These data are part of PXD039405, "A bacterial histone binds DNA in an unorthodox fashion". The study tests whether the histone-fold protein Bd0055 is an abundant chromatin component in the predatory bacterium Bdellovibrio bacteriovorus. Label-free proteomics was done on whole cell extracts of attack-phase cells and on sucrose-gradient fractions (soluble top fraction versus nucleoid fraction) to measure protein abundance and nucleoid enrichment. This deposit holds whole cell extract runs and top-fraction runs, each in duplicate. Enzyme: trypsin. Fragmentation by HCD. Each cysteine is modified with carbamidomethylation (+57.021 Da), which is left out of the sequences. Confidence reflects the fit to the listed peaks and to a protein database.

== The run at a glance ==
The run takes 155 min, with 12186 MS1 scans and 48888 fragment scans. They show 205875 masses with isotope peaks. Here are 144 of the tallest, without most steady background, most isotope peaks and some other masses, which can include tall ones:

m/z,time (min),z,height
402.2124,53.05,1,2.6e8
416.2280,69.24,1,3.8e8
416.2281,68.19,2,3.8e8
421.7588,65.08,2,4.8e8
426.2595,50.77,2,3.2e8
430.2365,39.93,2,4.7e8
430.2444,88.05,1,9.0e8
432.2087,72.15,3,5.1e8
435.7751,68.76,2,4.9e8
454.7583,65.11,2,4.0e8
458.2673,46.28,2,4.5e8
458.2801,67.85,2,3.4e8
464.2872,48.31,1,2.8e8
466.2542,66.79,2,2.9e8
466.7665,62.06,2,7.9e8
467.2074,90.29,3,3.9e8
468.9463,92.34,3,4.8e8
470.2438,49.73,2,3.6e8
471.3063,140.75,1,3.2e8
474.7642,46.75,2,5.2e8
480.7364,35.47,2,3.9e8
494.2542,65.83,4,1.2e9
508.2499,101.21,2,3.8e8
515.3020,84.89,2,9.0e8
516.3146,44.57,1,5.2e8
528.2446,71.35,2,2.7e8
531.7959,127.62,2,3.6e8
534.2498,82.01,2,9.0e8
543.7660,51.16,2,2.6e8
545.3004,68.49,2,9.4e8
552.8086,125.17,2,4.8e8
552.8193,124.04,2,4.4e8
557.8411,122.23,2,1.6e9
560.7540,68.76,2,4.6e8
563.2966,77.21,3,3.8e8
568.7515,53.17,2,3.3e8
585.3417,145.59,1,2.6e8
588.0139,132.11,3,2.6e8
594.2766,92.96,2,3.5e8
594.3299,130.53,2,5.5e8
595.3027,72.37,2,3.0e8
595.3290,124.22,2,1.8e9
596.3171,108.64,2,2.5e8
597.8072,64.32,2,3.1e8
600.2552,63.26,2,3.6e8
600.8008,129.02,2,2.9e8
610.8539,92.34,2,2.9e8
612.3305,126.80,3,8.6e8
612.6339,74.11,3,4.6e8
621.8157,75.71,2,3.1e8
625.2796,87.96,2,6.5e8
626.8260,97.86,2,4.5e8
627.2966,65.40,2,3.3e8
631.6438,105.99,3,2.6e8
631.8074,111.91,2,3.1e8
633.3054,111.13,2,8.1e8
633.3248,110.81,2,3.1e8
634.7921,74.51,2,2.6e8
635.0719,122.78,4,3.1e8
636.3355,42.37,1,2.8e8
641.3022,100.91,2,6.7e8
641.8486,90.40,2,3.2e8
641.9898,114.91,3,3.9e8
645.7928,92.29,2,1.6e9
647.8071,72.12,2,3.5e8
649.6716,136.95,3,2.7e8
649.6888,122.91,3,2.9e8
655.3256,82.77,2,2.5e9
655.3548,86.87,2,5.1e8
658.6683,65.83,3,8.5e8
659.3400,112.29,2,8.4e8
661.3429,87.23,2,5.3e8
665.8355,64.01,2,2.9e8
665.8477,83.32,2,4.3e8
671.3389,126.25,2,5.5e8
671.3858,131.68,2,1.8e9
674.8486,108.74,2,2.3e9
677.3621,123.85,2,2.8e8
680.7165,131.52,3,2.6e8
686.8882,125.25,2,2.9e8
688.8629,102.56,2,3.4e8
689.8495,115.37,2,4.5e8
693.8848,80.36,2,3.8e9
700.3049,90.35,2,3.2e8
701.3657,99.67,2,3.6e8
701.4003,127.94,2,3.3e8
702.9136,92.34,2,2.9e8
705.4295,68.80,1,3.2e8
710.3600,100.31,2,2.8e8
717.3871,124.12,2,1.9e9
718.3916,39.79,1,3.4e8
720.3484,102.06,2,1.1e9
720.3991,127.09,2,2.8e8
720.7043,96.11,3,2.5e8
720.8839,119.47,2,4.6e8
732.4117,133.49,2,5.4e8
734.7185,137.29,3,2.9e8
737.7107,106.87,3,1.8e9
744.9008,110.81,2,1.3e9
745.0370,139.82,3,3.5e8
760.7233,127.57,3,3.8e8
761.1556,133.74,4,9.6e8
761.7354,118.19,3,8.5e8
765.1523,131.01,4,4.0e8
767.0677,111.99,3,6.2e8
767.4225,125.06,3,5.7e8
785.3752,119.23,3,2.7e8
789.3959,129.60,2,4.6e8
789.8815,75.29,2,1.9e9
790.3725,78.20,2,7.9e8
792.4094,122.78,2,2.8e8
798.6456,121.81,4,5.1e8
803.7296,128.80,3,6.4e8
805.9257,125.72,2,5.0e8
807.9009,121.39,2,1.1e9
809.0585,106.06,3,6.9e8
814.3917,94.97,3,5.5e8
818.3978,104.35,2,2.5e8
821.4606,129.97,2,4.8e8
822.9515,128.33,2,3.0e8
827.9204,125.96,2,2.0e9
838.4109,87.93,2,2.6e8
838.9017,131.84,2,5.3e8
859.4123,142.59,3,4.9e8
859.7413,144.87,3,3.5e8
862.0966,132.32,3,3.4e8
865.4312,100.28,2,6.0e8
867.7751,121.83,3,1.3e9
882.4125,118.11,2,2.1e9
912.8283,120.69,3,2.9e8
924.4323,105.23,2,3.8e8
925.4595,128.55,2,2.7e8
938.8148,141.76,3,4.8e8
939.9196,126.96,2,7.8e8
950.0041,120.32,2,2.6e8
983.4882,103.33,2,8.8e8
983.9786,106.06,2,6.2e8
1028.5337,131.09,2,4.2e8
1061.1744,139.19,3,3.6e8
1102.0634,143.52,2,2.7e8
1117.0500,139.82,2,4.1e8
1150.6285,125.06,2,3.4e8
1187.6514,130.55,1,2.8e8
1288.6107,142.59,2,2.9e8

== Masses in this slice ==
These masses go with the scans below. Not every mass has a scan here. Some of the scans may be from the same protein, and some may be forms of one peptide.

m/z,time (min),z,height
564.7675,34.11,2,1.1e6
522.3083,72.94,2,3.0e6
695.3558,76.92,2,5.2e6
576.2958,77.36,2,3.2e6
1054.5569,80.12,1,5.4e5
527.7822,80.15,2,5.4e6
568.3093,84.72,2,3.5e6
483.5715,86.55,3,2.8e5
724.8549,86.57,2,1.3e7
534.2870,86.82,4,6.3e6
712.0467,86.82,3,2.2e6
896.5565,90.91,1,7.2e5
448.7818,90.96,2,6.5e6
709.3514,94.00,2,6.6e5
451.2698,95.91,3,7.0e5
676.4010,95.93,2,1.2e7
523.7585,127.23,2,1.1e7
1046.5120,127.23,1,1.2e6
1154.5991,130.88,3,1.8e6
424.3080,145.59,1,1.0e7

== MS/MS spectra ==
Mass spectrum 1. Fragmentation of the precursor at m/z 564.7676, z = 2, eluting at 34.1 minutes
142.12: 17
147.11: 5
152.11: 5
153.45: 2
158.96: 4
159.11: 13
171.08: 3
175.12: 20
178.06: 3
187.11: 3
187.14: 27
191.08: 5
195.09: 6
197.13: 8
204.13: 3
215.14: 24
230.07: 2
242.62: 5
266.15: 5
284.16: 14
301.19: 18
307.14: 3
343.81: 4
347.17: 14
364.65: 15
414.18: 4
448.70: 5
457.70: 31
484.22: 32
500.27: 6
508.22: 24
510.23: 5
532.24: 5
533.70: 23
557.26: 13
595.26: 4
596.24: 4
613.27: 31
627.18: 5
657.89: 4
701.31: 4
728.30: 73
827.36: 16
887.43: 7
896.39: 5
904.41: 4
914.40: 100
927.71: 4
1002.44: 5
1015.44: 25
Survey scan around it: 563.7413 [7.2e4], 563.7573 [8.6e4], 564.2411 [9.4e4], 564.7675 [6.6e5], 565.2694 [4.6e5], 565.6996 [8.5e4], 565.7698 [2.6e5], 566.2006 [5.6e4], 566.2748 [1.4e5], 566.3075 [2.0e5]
Candidate: LTSVDEHGDR, probability 99%
Protein: Iron-sulfur cluster-binding protein (Bd2614, Q6MK02)
Matched peaks:
175.12	y1
347.17	y3
484.22	y4
613.27	y5
307.14	y5++
728.30	y6
364.65	y6++
827.36	y7
414.18	y7++
914.40	y8
457.70	y8++
1015.44	y9
508.22	y9++
215.14	b2
595.26	y5-H2O
596.24	y5-NH3
896.39	y8-H2O
448.70	y8-H2O++
197.13	b2-H2O
284.16	b3-H2O
187.14	a2
159.11	internal SV-CO
187.11	internal SV
195.09	internal HG

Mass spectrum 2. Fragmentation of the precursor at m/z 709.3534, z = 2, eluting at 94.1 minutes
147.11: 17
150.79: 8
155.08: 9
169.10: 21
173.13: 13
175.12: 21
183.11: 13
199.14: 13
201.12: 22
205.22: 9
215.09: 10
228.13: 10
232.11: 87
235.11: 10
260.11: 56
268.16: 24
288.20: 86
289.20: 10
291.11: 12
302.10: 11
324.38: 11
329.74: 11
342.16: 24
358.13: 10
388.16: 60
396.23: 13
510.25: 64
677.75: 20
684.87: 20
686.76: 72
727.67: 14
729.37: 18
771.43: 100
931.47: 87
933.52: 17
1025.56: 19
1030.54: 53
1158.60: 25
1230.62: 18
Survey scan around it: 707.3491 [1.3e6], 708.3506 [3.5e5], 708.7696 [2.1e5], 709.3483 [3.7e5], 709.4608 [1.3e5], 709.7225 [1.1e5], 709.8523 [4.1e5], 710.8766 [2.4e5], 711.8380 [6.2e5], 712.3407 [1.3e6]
Candidate: CVQVCPTGIDIR, probability 99%
Protein: Iron-sulfur cluster-binding protein (Bd2614, Q6MK02)
Matched peaks:
175.12	y1
288.20	y2
771.43	y7
931.47	y8
1030.54	y9
1158.60	y10
260.11	b2
388.16	b3
232.11	a2
228.13	internal VQ

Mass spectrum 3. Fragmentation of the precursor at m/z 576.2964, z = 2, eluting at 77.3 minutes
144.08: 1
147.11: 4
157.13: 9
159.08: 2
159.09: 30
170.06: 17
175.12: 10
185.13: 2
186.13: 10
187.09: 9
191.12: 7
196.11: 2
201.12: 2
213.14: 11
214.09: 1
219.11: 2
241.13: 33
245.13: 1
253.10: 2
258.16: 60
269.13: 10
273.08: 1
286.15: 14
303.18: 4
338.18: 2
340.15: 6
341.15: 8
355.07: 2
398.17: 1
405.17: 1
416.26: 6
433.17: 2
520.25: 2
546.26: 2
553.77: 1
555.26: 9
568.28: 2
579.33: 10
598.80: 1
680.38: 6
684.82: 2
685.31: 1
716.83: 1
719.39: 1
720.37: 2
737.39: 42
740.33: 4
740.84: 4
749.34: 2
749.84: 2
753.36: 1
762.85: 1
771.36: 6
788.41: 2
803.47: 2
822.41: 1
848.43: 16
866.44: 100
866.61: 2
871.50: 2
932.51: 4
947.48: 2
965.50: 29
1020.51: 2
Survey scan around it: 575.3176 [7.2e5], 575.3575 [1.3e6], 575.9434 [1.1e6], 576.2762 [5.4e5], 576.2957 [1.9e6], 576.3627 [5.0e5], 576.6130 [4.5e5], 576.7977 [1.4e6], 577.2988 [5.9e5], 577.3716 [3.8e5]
Candidate: WVEGTYIQR, probability 99%
Protein: Iron-sulfur cluster-binding protein (Bd2614, Q6MK02)
Matched peaks:
175.12	y1
303.18	y2
416.26	y3
579.33	y4
680.38	y5
737.39	y6
866.44	y7
965.50	y8
286.15	b2
720.37	y6-NH3
848.43	y7-H2O
258.16	a2
159.09	W immonium

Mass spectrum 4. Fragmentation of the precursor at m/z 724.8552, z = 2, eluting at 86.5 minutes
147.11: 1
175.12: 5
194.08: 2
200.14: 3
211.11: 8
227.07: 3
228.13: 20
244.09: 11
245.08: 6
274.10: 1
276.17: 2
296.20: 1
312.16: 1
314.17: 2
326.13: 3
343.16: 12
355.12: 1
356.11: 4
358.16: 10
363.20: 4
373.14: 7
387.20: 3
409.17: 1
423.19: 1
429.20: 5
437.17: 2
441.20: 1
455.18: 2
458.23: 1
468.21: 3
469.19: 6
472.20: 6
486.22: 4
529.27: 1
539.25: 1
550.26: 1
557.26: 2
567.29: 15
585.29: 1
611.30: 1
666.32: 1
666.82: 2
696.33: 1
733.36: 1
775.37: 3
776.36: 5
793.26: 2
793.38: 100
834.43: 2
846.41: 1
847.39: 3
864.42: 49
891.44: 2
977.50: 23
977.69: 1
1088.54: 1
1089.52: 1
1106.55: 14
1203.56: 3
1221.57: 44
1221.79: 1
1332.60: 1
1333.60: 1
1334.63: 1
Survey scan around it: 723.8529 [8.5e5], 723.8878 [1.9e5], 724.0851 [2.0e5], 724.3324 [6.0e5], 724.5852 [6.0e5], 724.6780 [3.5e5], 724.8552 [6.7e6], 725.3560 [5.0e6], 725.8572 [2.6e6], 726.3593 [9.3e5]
Candidate: VQDELAPEGFSTR, probability 99%
Protein: Iron-sulfur cluster-binding protein (Bd2614, Q6MK02)
Matched peaks:
175.12	y1
276.17	y2
363.20	y3
567.29	y5
696.33	y6
793.38	y7
864.42	y8
977.50	y9
1106.55	y10
1221.57	y11
228.13	b2
343.16	b3
472.20	b4
585.29	b5
550.26	y5-NH3
775.37	y7-H2O
776.36	y7-NH3
846.41	y8-H2O
847.39	y8-NH3
1088.54	y10-H2O
1089.52	y10-NH3
1203.56	y11-H2O
1332.60	y12-NH3
666.32	y12-H2O++
211.11	b2-NH3
326.13	b3-NH3
455.18	b4-NH3
200.14	a2
227.07	internal DE-H2O
244.09	internal QD
245.08	internal DE
314.17	internal ELA
355.12	internal QDE-H2O
358.16	internal DEL
373.14	internal QDE
429.20	internal DELA
486.22	internal QDEL
666.82	y12-H2O++ 13C
1333.60	y12-NH3 13C

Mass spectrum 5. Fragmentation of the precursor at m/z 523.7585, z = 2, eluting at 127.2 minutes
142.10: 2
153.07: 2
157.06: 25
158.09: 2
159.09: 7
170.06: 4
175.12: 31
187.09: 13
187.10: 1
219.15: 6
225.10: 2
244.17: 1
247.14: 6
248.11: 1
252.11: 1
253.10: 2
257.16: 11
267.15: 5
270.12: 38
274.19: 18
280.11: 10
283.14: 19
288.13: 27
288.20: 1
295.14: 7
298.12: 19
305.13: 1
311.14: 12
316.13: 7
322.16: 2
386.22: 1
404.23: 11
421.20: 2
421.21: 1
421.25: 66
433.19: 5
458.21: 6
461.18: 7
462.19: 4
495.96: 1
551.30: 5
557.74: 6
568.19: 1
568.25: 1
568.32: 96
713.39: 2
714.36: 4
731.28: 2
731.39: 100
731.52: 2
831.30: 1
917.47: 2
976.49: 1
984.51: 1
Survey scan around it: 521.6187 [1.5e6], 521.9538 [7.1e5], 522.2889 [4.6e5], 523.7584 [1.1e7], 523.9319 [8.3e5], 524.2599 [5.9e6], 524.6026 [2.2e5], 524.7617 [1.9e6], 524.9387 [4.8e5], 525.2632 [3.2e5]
Candidate: EWYFFVR, probability 99%
Protein: Iron-sulfur cluster-binding protein (Bd2614, Q6MK02)
Matched peaks:
175.12	y1
274.19	y2
421.25	y3
568.32	y4
731.39	y5
917.47	y6
316.13	b2
158.09	y1-NH3
257.16	y2-NH3
404.23	y3-NH3
551.30	y4-NH3
714.36	y5-NH3
298.12	b2-H2O
461.18	b3-H2O
288.13	a2
219.15	internal FV-CO
247.14	internal FV
267.15	internal FF-CO
283.14	internal YF-CO
295.14	internal FF
311.14	internal YF
458.21	internal YFF
159.09	W immonium

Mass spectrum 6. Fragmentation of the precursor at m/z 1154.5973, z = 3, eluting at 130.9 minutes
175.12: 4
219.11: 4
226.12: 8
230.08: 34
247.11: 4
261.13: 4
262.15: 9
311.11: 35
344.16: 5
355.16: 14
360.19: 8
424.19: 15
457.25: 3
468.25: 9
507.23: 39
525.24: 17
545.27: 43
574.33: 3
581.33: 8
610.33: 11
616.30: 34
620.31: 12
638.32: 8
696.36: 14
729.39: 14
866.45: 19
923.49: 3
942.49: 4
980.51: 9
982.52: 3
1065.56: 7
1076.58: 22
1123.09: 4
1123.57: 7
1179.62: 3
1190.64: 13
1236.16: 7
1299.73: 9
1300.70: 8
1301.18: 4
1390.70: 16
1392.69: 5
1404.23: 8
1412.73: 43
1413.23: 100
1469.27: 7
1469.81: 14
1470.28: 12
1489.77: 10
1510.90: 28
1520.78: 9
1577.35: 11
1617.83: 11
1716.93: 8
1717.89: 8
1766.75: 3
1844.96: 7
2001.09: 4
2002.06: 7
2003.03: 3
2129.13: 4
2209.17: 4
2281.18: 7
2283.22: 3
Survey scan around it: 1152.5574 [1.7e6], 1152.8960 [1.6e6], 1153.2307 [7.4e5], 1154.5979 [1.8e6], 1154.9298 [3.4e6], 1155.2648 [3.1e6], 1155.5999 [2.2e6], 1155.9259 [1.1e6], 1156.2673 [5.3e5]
Candidate: YM[Oxidation]LTLPQELLDQGVQVQVAENPIHLAPGESR, probability 99%
Protein: Iron-sulfur cluster-binding protein (Bd2614, Q6MK02)
Matched peaks:
175.12	y1
262.15	y2
545.27	y5
616.30	y6
729.39	y7
866.45	y8
1076.58	y10
1190.64	y11
1390.70	y13
1489.77	y14
1716.93	y16
2001.09	y19
2129.13	y20
1412.73	y26++
1469.27	y27++
311.11	b2
424.19	b3
525.24	b4
638.32	b5
1617.83	b14
1844.96	b16
1404.23	y26-NH3++
247.11	b2-CH4SO
360.19	b3-CH4SO
507.23	b4-H2O
574.33	b5-CH4SO
620.31	b5-H2O
610.33	a5
226.12	internal PQ
261.13	internal M[Oxidation]L
355.16	internal PQE
468.25	internal LPQE
581.33	internal PQELL
696.36	internal PQELLD
1413.23	y26++ 13C

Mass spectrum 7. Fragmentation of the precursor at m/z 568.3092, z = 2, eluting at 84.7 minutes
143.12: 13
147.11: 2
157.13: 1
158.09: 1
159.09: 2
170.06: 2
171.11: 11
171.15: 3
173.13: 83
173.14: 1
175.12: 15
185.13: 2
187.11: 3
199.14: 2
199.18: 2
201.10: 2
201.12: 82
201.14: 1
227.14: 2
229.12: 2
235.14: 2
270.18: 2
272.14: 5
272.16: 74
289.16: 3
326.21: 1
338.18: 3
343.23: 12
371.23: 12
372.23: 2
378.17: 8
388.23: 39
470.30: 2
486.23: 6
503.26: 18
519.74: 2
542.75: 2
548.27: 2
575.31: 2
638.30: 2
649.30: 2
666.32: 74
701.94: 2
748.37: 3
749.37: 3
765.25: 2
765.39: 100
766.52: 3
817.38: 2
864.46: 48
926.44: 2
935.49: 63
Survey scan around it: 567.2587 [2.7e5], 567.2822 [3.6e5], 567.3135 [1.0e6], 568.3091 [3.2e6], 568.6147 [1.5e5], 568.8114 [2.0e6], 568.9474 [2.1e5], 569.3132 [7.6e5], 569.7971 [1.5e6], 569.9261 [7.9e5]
Candidate: SLAVVYDVNR, probability 99%
Protein: Iron-sulfur cluster-binding protein (Bd2614, Q6MK02)
Matched peaks:
175.12	y1
289.16	y2
388.23	y3
503.26	y4
666.32	y5
765.39	y6
864.46	y7
935.49	y8
201.12	b2
272.16	b3
470.30	b5
158.09	y1-NH3
272.14	y2-NH3
486.23	y4-NH3
649.30	y5-NH3
748.37	y6-NH3
173.13	a2
143.12	internal AV-CO
157.13	internal LA-CO
171.11	internal AV
171.15	internal VV-CO
185.13	internal LA
199.14	internal VV
270.18	internal AVV
378.17	internal VYD

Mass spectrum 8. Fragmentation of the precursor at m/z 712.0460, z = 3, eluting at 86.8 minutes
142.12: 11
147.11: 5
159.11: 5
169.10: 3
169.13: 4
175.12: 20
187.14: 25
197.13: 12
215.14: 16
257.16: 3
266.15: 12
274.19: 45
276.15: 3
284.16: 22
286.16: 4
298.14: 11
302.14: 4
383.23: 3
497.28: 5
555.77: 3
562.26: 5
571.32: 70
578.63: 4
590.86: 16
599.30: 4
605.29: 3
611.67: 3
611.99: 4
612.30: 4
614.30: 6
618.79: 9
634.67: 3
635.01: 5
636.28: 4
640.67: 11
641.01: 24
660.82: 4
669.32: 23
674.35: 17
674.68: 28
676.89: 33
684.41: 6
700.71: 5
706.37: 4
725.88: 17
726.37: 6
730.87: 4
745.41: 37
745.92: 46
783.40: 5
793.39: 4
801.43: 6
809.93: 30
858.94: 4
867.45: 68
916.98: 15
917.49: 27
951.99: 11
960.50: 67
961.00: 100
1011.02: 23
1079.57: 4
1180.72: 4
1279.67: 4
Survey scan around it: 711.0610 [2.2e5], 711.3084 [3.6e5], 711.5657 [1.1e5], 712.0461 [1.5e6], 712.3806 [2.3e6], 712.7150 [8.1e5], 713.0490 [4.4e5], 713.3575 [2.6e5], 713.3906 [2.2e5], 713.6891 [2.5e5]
Against scan 1, the neutral mass is about 1005.60 Da heavier. Shared peaks include scan 1's b2 and y1. Shifted by that mass, divided by the ion's charge: scan 1's y5++ to 809.93 (y14++ here), y6++ to 867.45 (y15++ here), y7++ to 916.98 (y16++ here), y8++ to 960.50 (y17++ here), y9++ to 1011.02 (y18++ here).
Candidate: LTSVDEHGDRLNIIPAEVR, probability 99%
Protein: Iron-sulfur cluster-binding protein (Bd2614, Q6MK02)
Matched peaks:
175.12	y1
274.19	y2
571.32	y5
286.16	y5++
684.41	y6
1180.72	y10
590.86	y10++
676.89	y12++
745.41	y13++
809.93	y14++
867.45	y15++
916.98	y16++
960.50	y17++
640.67	y17+++
1011.02	y18++
674.35	y18+++
215.14	b2
555.77	b10++
612.30	b11++
669.32	b12++
725.88	b13++
257.16	y2-NH3
801.43	y14-NH3++
858.94	y15-NH3++
951.99	y17-NH3++
197.13	b2-H2O
284.16	b3-H2O
383.23	b4-H2O
187.14	a2
706.37	precursor-NH3+++
169.10	internal PA
298.14	internal PAE
302.14	internal SVD
641.01	y17+++ 13C
674.68	y18+++ 13C
745.92	y13++ 13C
917.49	y16++ 13C
961.00	y17++ 13C

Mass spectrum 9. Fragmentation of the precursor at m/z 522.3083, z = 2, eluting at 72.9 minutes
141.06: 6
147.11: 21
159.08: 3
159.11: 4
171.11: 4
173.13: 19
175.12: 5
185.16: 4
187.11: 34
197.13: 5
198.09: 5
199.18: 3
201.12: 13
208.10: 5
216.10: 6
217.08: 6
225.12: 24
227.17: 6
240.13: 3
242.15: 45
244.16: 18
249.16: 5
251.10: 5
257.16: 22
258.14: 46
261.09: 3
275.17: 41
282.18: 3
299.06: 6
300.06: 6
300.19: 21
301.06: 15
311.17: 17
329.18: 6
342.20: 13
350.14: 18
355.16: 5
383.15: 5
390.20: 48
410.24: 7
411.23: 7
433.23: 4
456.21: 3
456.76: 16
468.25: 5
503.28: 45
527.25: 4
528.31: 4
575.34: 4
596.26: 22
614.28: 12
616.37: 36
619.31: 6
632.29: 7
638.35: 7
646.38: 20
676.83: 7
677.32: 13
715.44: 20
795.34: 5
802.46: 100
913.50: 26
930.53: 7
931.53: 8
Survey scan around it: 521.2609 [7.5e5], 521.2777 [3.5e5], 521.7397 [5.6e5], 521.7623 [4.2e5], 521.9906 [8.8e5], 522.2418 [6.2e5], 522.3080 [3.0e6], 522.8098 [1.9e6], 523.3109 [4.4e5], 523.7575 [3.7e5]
Candidate: IQSVLLDQK, probability 99%
Protein: Iron-sulfur cluster-binding protein (Bd2614, Q6MK02)
Matched peaks:
147.11	y1
275.17	y2
390.20	y3
503.28	y4
616.37	y5
715.44	y6
802.46	y7
930.53	y8
242.15	b2
329.18	b3
257.16	y2-H2O
258.14	y2-NH3
913.50	y8-NH3
456.76	y8-H2O++
225.12	b2-NH3
311.17	b3-H2O
410.24	b4-H2O
411.23	b4-NH3
159.11	internal SV-CO
187.11	internal SV
198.09	internal QS-H2O
199.18	internal LL-CO
216.10	internal QS
227.17	internal LL
282.18	internal SVL-H2O
300.19	internal SVL
342.20	internal LLD
931.53	y8 13C

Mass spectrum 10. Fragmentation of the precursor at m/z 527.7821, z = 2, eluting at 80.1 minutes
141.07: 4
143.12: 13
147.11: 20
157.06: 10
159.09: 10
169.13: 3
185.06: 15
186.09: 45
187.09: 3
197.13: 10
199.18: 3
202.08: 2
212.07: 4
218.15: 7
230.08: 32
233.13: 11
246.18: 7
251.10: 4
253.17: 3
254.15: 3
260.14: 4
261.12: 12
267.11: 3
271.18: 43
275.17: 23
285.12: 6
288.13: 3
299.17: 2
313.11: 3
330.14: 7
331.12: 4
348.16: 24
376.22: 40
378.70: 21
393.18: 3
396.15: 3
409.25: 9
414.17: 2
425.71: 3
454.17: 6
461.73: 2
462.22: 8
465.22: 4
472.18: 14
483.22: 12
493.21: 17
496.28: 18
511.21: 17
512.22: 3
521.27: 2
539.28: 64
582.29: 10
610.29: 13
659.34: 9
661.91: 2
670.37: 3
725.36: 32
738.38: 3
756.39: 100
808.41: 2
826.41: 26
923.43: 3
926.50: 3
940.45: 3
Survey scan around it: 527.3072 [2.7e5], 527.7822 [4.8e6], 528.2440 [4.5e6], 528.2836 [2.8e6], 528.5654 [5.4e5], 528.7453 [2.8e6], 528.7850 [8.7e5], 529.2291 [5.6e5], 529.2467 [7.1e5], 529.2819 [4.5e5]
Candidate: GAGLPYSYVK, probability 99%
Protein: Iron-sulfur cluster-binding protein (Bd2614, Q6MK02)
Matched peaks:
147.11	y1
246.18	y2
409.25	y3
496.28	y4
659.34	y5
756.39	y6
378.70	y6++
926.50	y8
186.09	b3
299.17	b4
738.38	y6-H2O
271.18	a4
330.14	internal PYS-H2O
348.16	internal PYS
396.15	internal YSY-H2O
414.17	internal YSY
610.29	internal PYSYV
187.09	b3 13C
Likely co-fragmented peptide: DNTWYTGAK (2+), giving y2 218.15, b2 230.08, y3 275.17, b3 331.12, y4 376.22, y5 539.28, y6 725.36, y7 826.41, y8 940.45

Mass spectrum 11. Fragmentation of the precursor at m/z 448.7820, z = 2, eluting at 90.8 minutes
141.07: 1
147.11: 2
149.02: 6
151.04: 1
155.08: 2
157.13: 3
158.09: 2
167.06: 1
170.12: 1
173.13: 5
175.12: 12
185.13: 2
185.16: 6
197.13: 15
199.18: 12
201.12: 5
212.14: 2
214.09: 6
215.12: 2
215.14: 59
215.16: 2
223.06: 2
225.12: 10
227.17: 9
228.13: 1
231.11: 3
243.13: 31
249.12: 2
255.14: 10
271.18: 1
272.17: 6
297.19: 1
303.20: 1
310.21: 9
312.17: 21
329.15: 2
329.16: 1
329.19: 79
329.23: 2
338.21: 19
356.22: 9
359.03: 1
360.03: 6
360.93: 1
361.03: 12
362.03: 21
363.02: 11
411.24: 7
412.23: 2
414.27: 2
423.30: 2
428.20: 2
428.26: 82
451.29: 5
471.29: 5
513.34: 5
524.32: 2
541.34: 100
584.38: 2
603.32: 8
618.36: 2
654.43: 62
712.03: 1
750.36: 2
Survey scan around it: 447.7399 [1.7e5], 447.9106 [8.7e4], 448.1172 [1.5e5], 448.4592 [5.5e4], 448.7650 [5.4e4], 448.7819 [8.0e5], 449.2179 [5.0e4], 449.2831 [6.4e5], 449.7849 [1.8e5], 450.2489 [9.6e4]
Candidate: ELILVGPR, probability 99%
Protein: Iron-sulfur cluster-binding protein (Bd2614, Q6MK02)
Matched peaks:
175.12	y1
272.17	y2
329.19	y3
428.26	y4
541.34	y5
271.18	y5++
654.43	y6
243.13	b2
356.22	b3
158.09	y1-NH3
255.14	y2-NH3
312.17	y3-NH3
411.24	y4-NH3
524.32	y5-NH3
225.12	b2-H2O
338.21	b3-H2O
451.29	b4-H2O
215.14	a2
155.08	internal GP
199.18	internal LI-CO
227.17	internal LI

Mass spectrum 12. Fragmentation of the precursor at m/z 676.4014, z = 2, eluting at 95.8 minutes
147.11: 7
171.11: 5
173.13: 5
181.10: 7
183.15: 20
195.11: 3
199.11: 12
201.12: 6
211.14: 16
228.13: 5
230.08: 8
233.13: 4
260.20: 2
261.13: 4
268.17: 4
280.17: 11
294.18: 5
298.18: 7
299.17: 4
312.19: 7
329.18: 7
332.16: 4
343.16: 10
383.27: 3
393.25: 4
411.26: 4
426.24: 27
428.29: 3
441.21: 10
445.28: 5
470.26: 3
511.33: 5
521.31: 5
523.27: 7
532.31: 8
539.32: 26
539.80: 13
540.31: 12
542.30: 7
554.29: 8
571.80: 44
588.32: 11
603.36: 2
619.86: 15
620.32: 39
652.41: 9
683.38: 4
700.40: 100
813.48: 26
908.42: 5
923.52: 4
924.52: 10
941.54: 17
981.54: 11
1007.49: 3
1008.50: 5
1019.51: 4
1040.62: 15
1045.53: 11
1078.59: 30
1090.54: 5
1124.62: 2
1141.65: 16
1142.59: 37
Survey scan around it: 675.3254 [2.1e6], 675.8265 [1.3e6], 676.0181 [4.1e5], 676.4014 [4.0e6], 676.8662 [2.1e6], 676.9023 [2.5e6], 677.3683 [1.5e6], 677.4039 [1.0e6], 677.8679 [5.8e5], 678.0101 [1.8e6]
Candidate: IPTVQIPASGQLK, probability 99%
Protein: Iron-sulfur cluster-binding protein (Bd2614, Q6MK02)
Matched peaks:
147.11	y1
260.20	y2
445.28	y4
532.31	y5
700.40	y7
813.48	y8
941.54	y9
1040.62	y10
1141.65	y11
619.86	y12++
211.14	b2
312.19	b3
411.26	b4
539.32	b5
652.41	b6
683.38	y7-NH3
923.52	y9-H2O
924.52	y9-NH3
1124.62	y11-NH3
294.18	b3-H2O
393.25	b4-H2O
521.31	b5-H2O
183.15	a2
383.27	a4
511.33	a5
171.11	internal PT-CO
173.13	internal TV-CO
181.10	internal PT-H2O
199.11	internal PT
201.12	internal TV
228.13	internal VQ
280.17	internal PTV-H2O
298.18	internal PTV
299.17	internal GQL
329.18	internal TVQ
426.24	internal PTVQ
441.21	internal PASGQ
554.29	internal PASGQL

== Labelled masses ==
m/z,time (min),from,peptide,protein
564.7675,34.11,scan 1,LTSVDEHGDR,Iron-sulfur cluster-binding protein (Q6MK02)
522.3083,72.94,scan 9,IQSVLLDQK,Iron-sulfur cluster-binding protein (Q6MK02)
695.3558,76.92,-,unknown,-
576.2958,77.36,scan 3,WVEGTYIQR,Iron-sulfur cluster-binding protein (Q6MK02)
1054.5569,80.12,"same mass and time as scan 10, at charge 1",GAGLPYSYVK,Iron-sulfur cluster-binding protein (Q6MK02)
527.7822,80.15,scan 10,GAGLPYSYVK,Iron-sulfur cluster-binding protein (Q6MK02)
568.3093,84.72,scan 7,SLAVVYDVNR,Iron-sulfur cluster-binding protein (Q6MK02)
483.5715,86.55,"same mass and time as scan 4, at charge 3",VQDELAPEGFSTR,Iron-sulfur cluster-binding protein (Q6MK02)
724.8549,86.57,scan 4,VQDELAPEGFSTR,Iron-sulfur cluster-binding protein (Q6MK02)
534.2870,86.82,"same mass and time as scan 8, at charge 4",LTSVDEHGDRLNIIPAEVR,Iron-sulfur cluster-binding protein (Q6MK02)
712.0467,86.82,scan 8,LTSVDEHGDRLNIIPAEVR,Iron-sulfur cluster-binding protein (Q6MK02)
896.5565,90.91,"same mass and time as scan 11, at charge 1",ELILVGPR,Iron-sulfur cluster-binding protein (Q6MK02)
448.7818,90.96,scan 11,ELILVGPR,Iron-sulfur cluster-binding protein (Q6MK02)
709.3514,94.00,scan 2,CVQVCPTGIDIR,Iron-sulfur cluster-binding protein (Q6MK02)
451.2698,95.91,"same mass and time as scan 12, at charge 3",IPTVQIPASGQLK,Iron-sulfur cluster-binding protein (Q6MK02)
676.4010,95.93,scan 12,IPTVQIPASGQLK,Iron-sulfur cluster-binding protein (Q6MK02)
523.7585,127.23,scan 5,EWYFFVR,Iron-sulfur cluster-binding protein (Q6MK02)
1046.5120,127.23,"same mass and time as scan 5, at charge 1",EWYFFVR,Iron-sulfur cluster-binding protein (Q6MK02)
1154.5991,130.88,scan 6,YM[Oxidation]LTLPQELLDQGVQVQVAENPIHLAPGESR,Iron-sulfur cluster-binding protein (Q6MK02)
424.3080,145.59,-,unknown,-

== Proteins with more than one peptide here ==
- Scans 1, 2, 3, 4, 5, 6, 7, 8, 9, 10, 11 and 12: 12 peptides of Iron-sulfur cluster-binding protein (Bd2614, Q6MK02). These scans cover residues 9-27, 126-134, 224-242, 265-276, 355-364, 390-440, 445-457 and 459-466 of its 468 residues.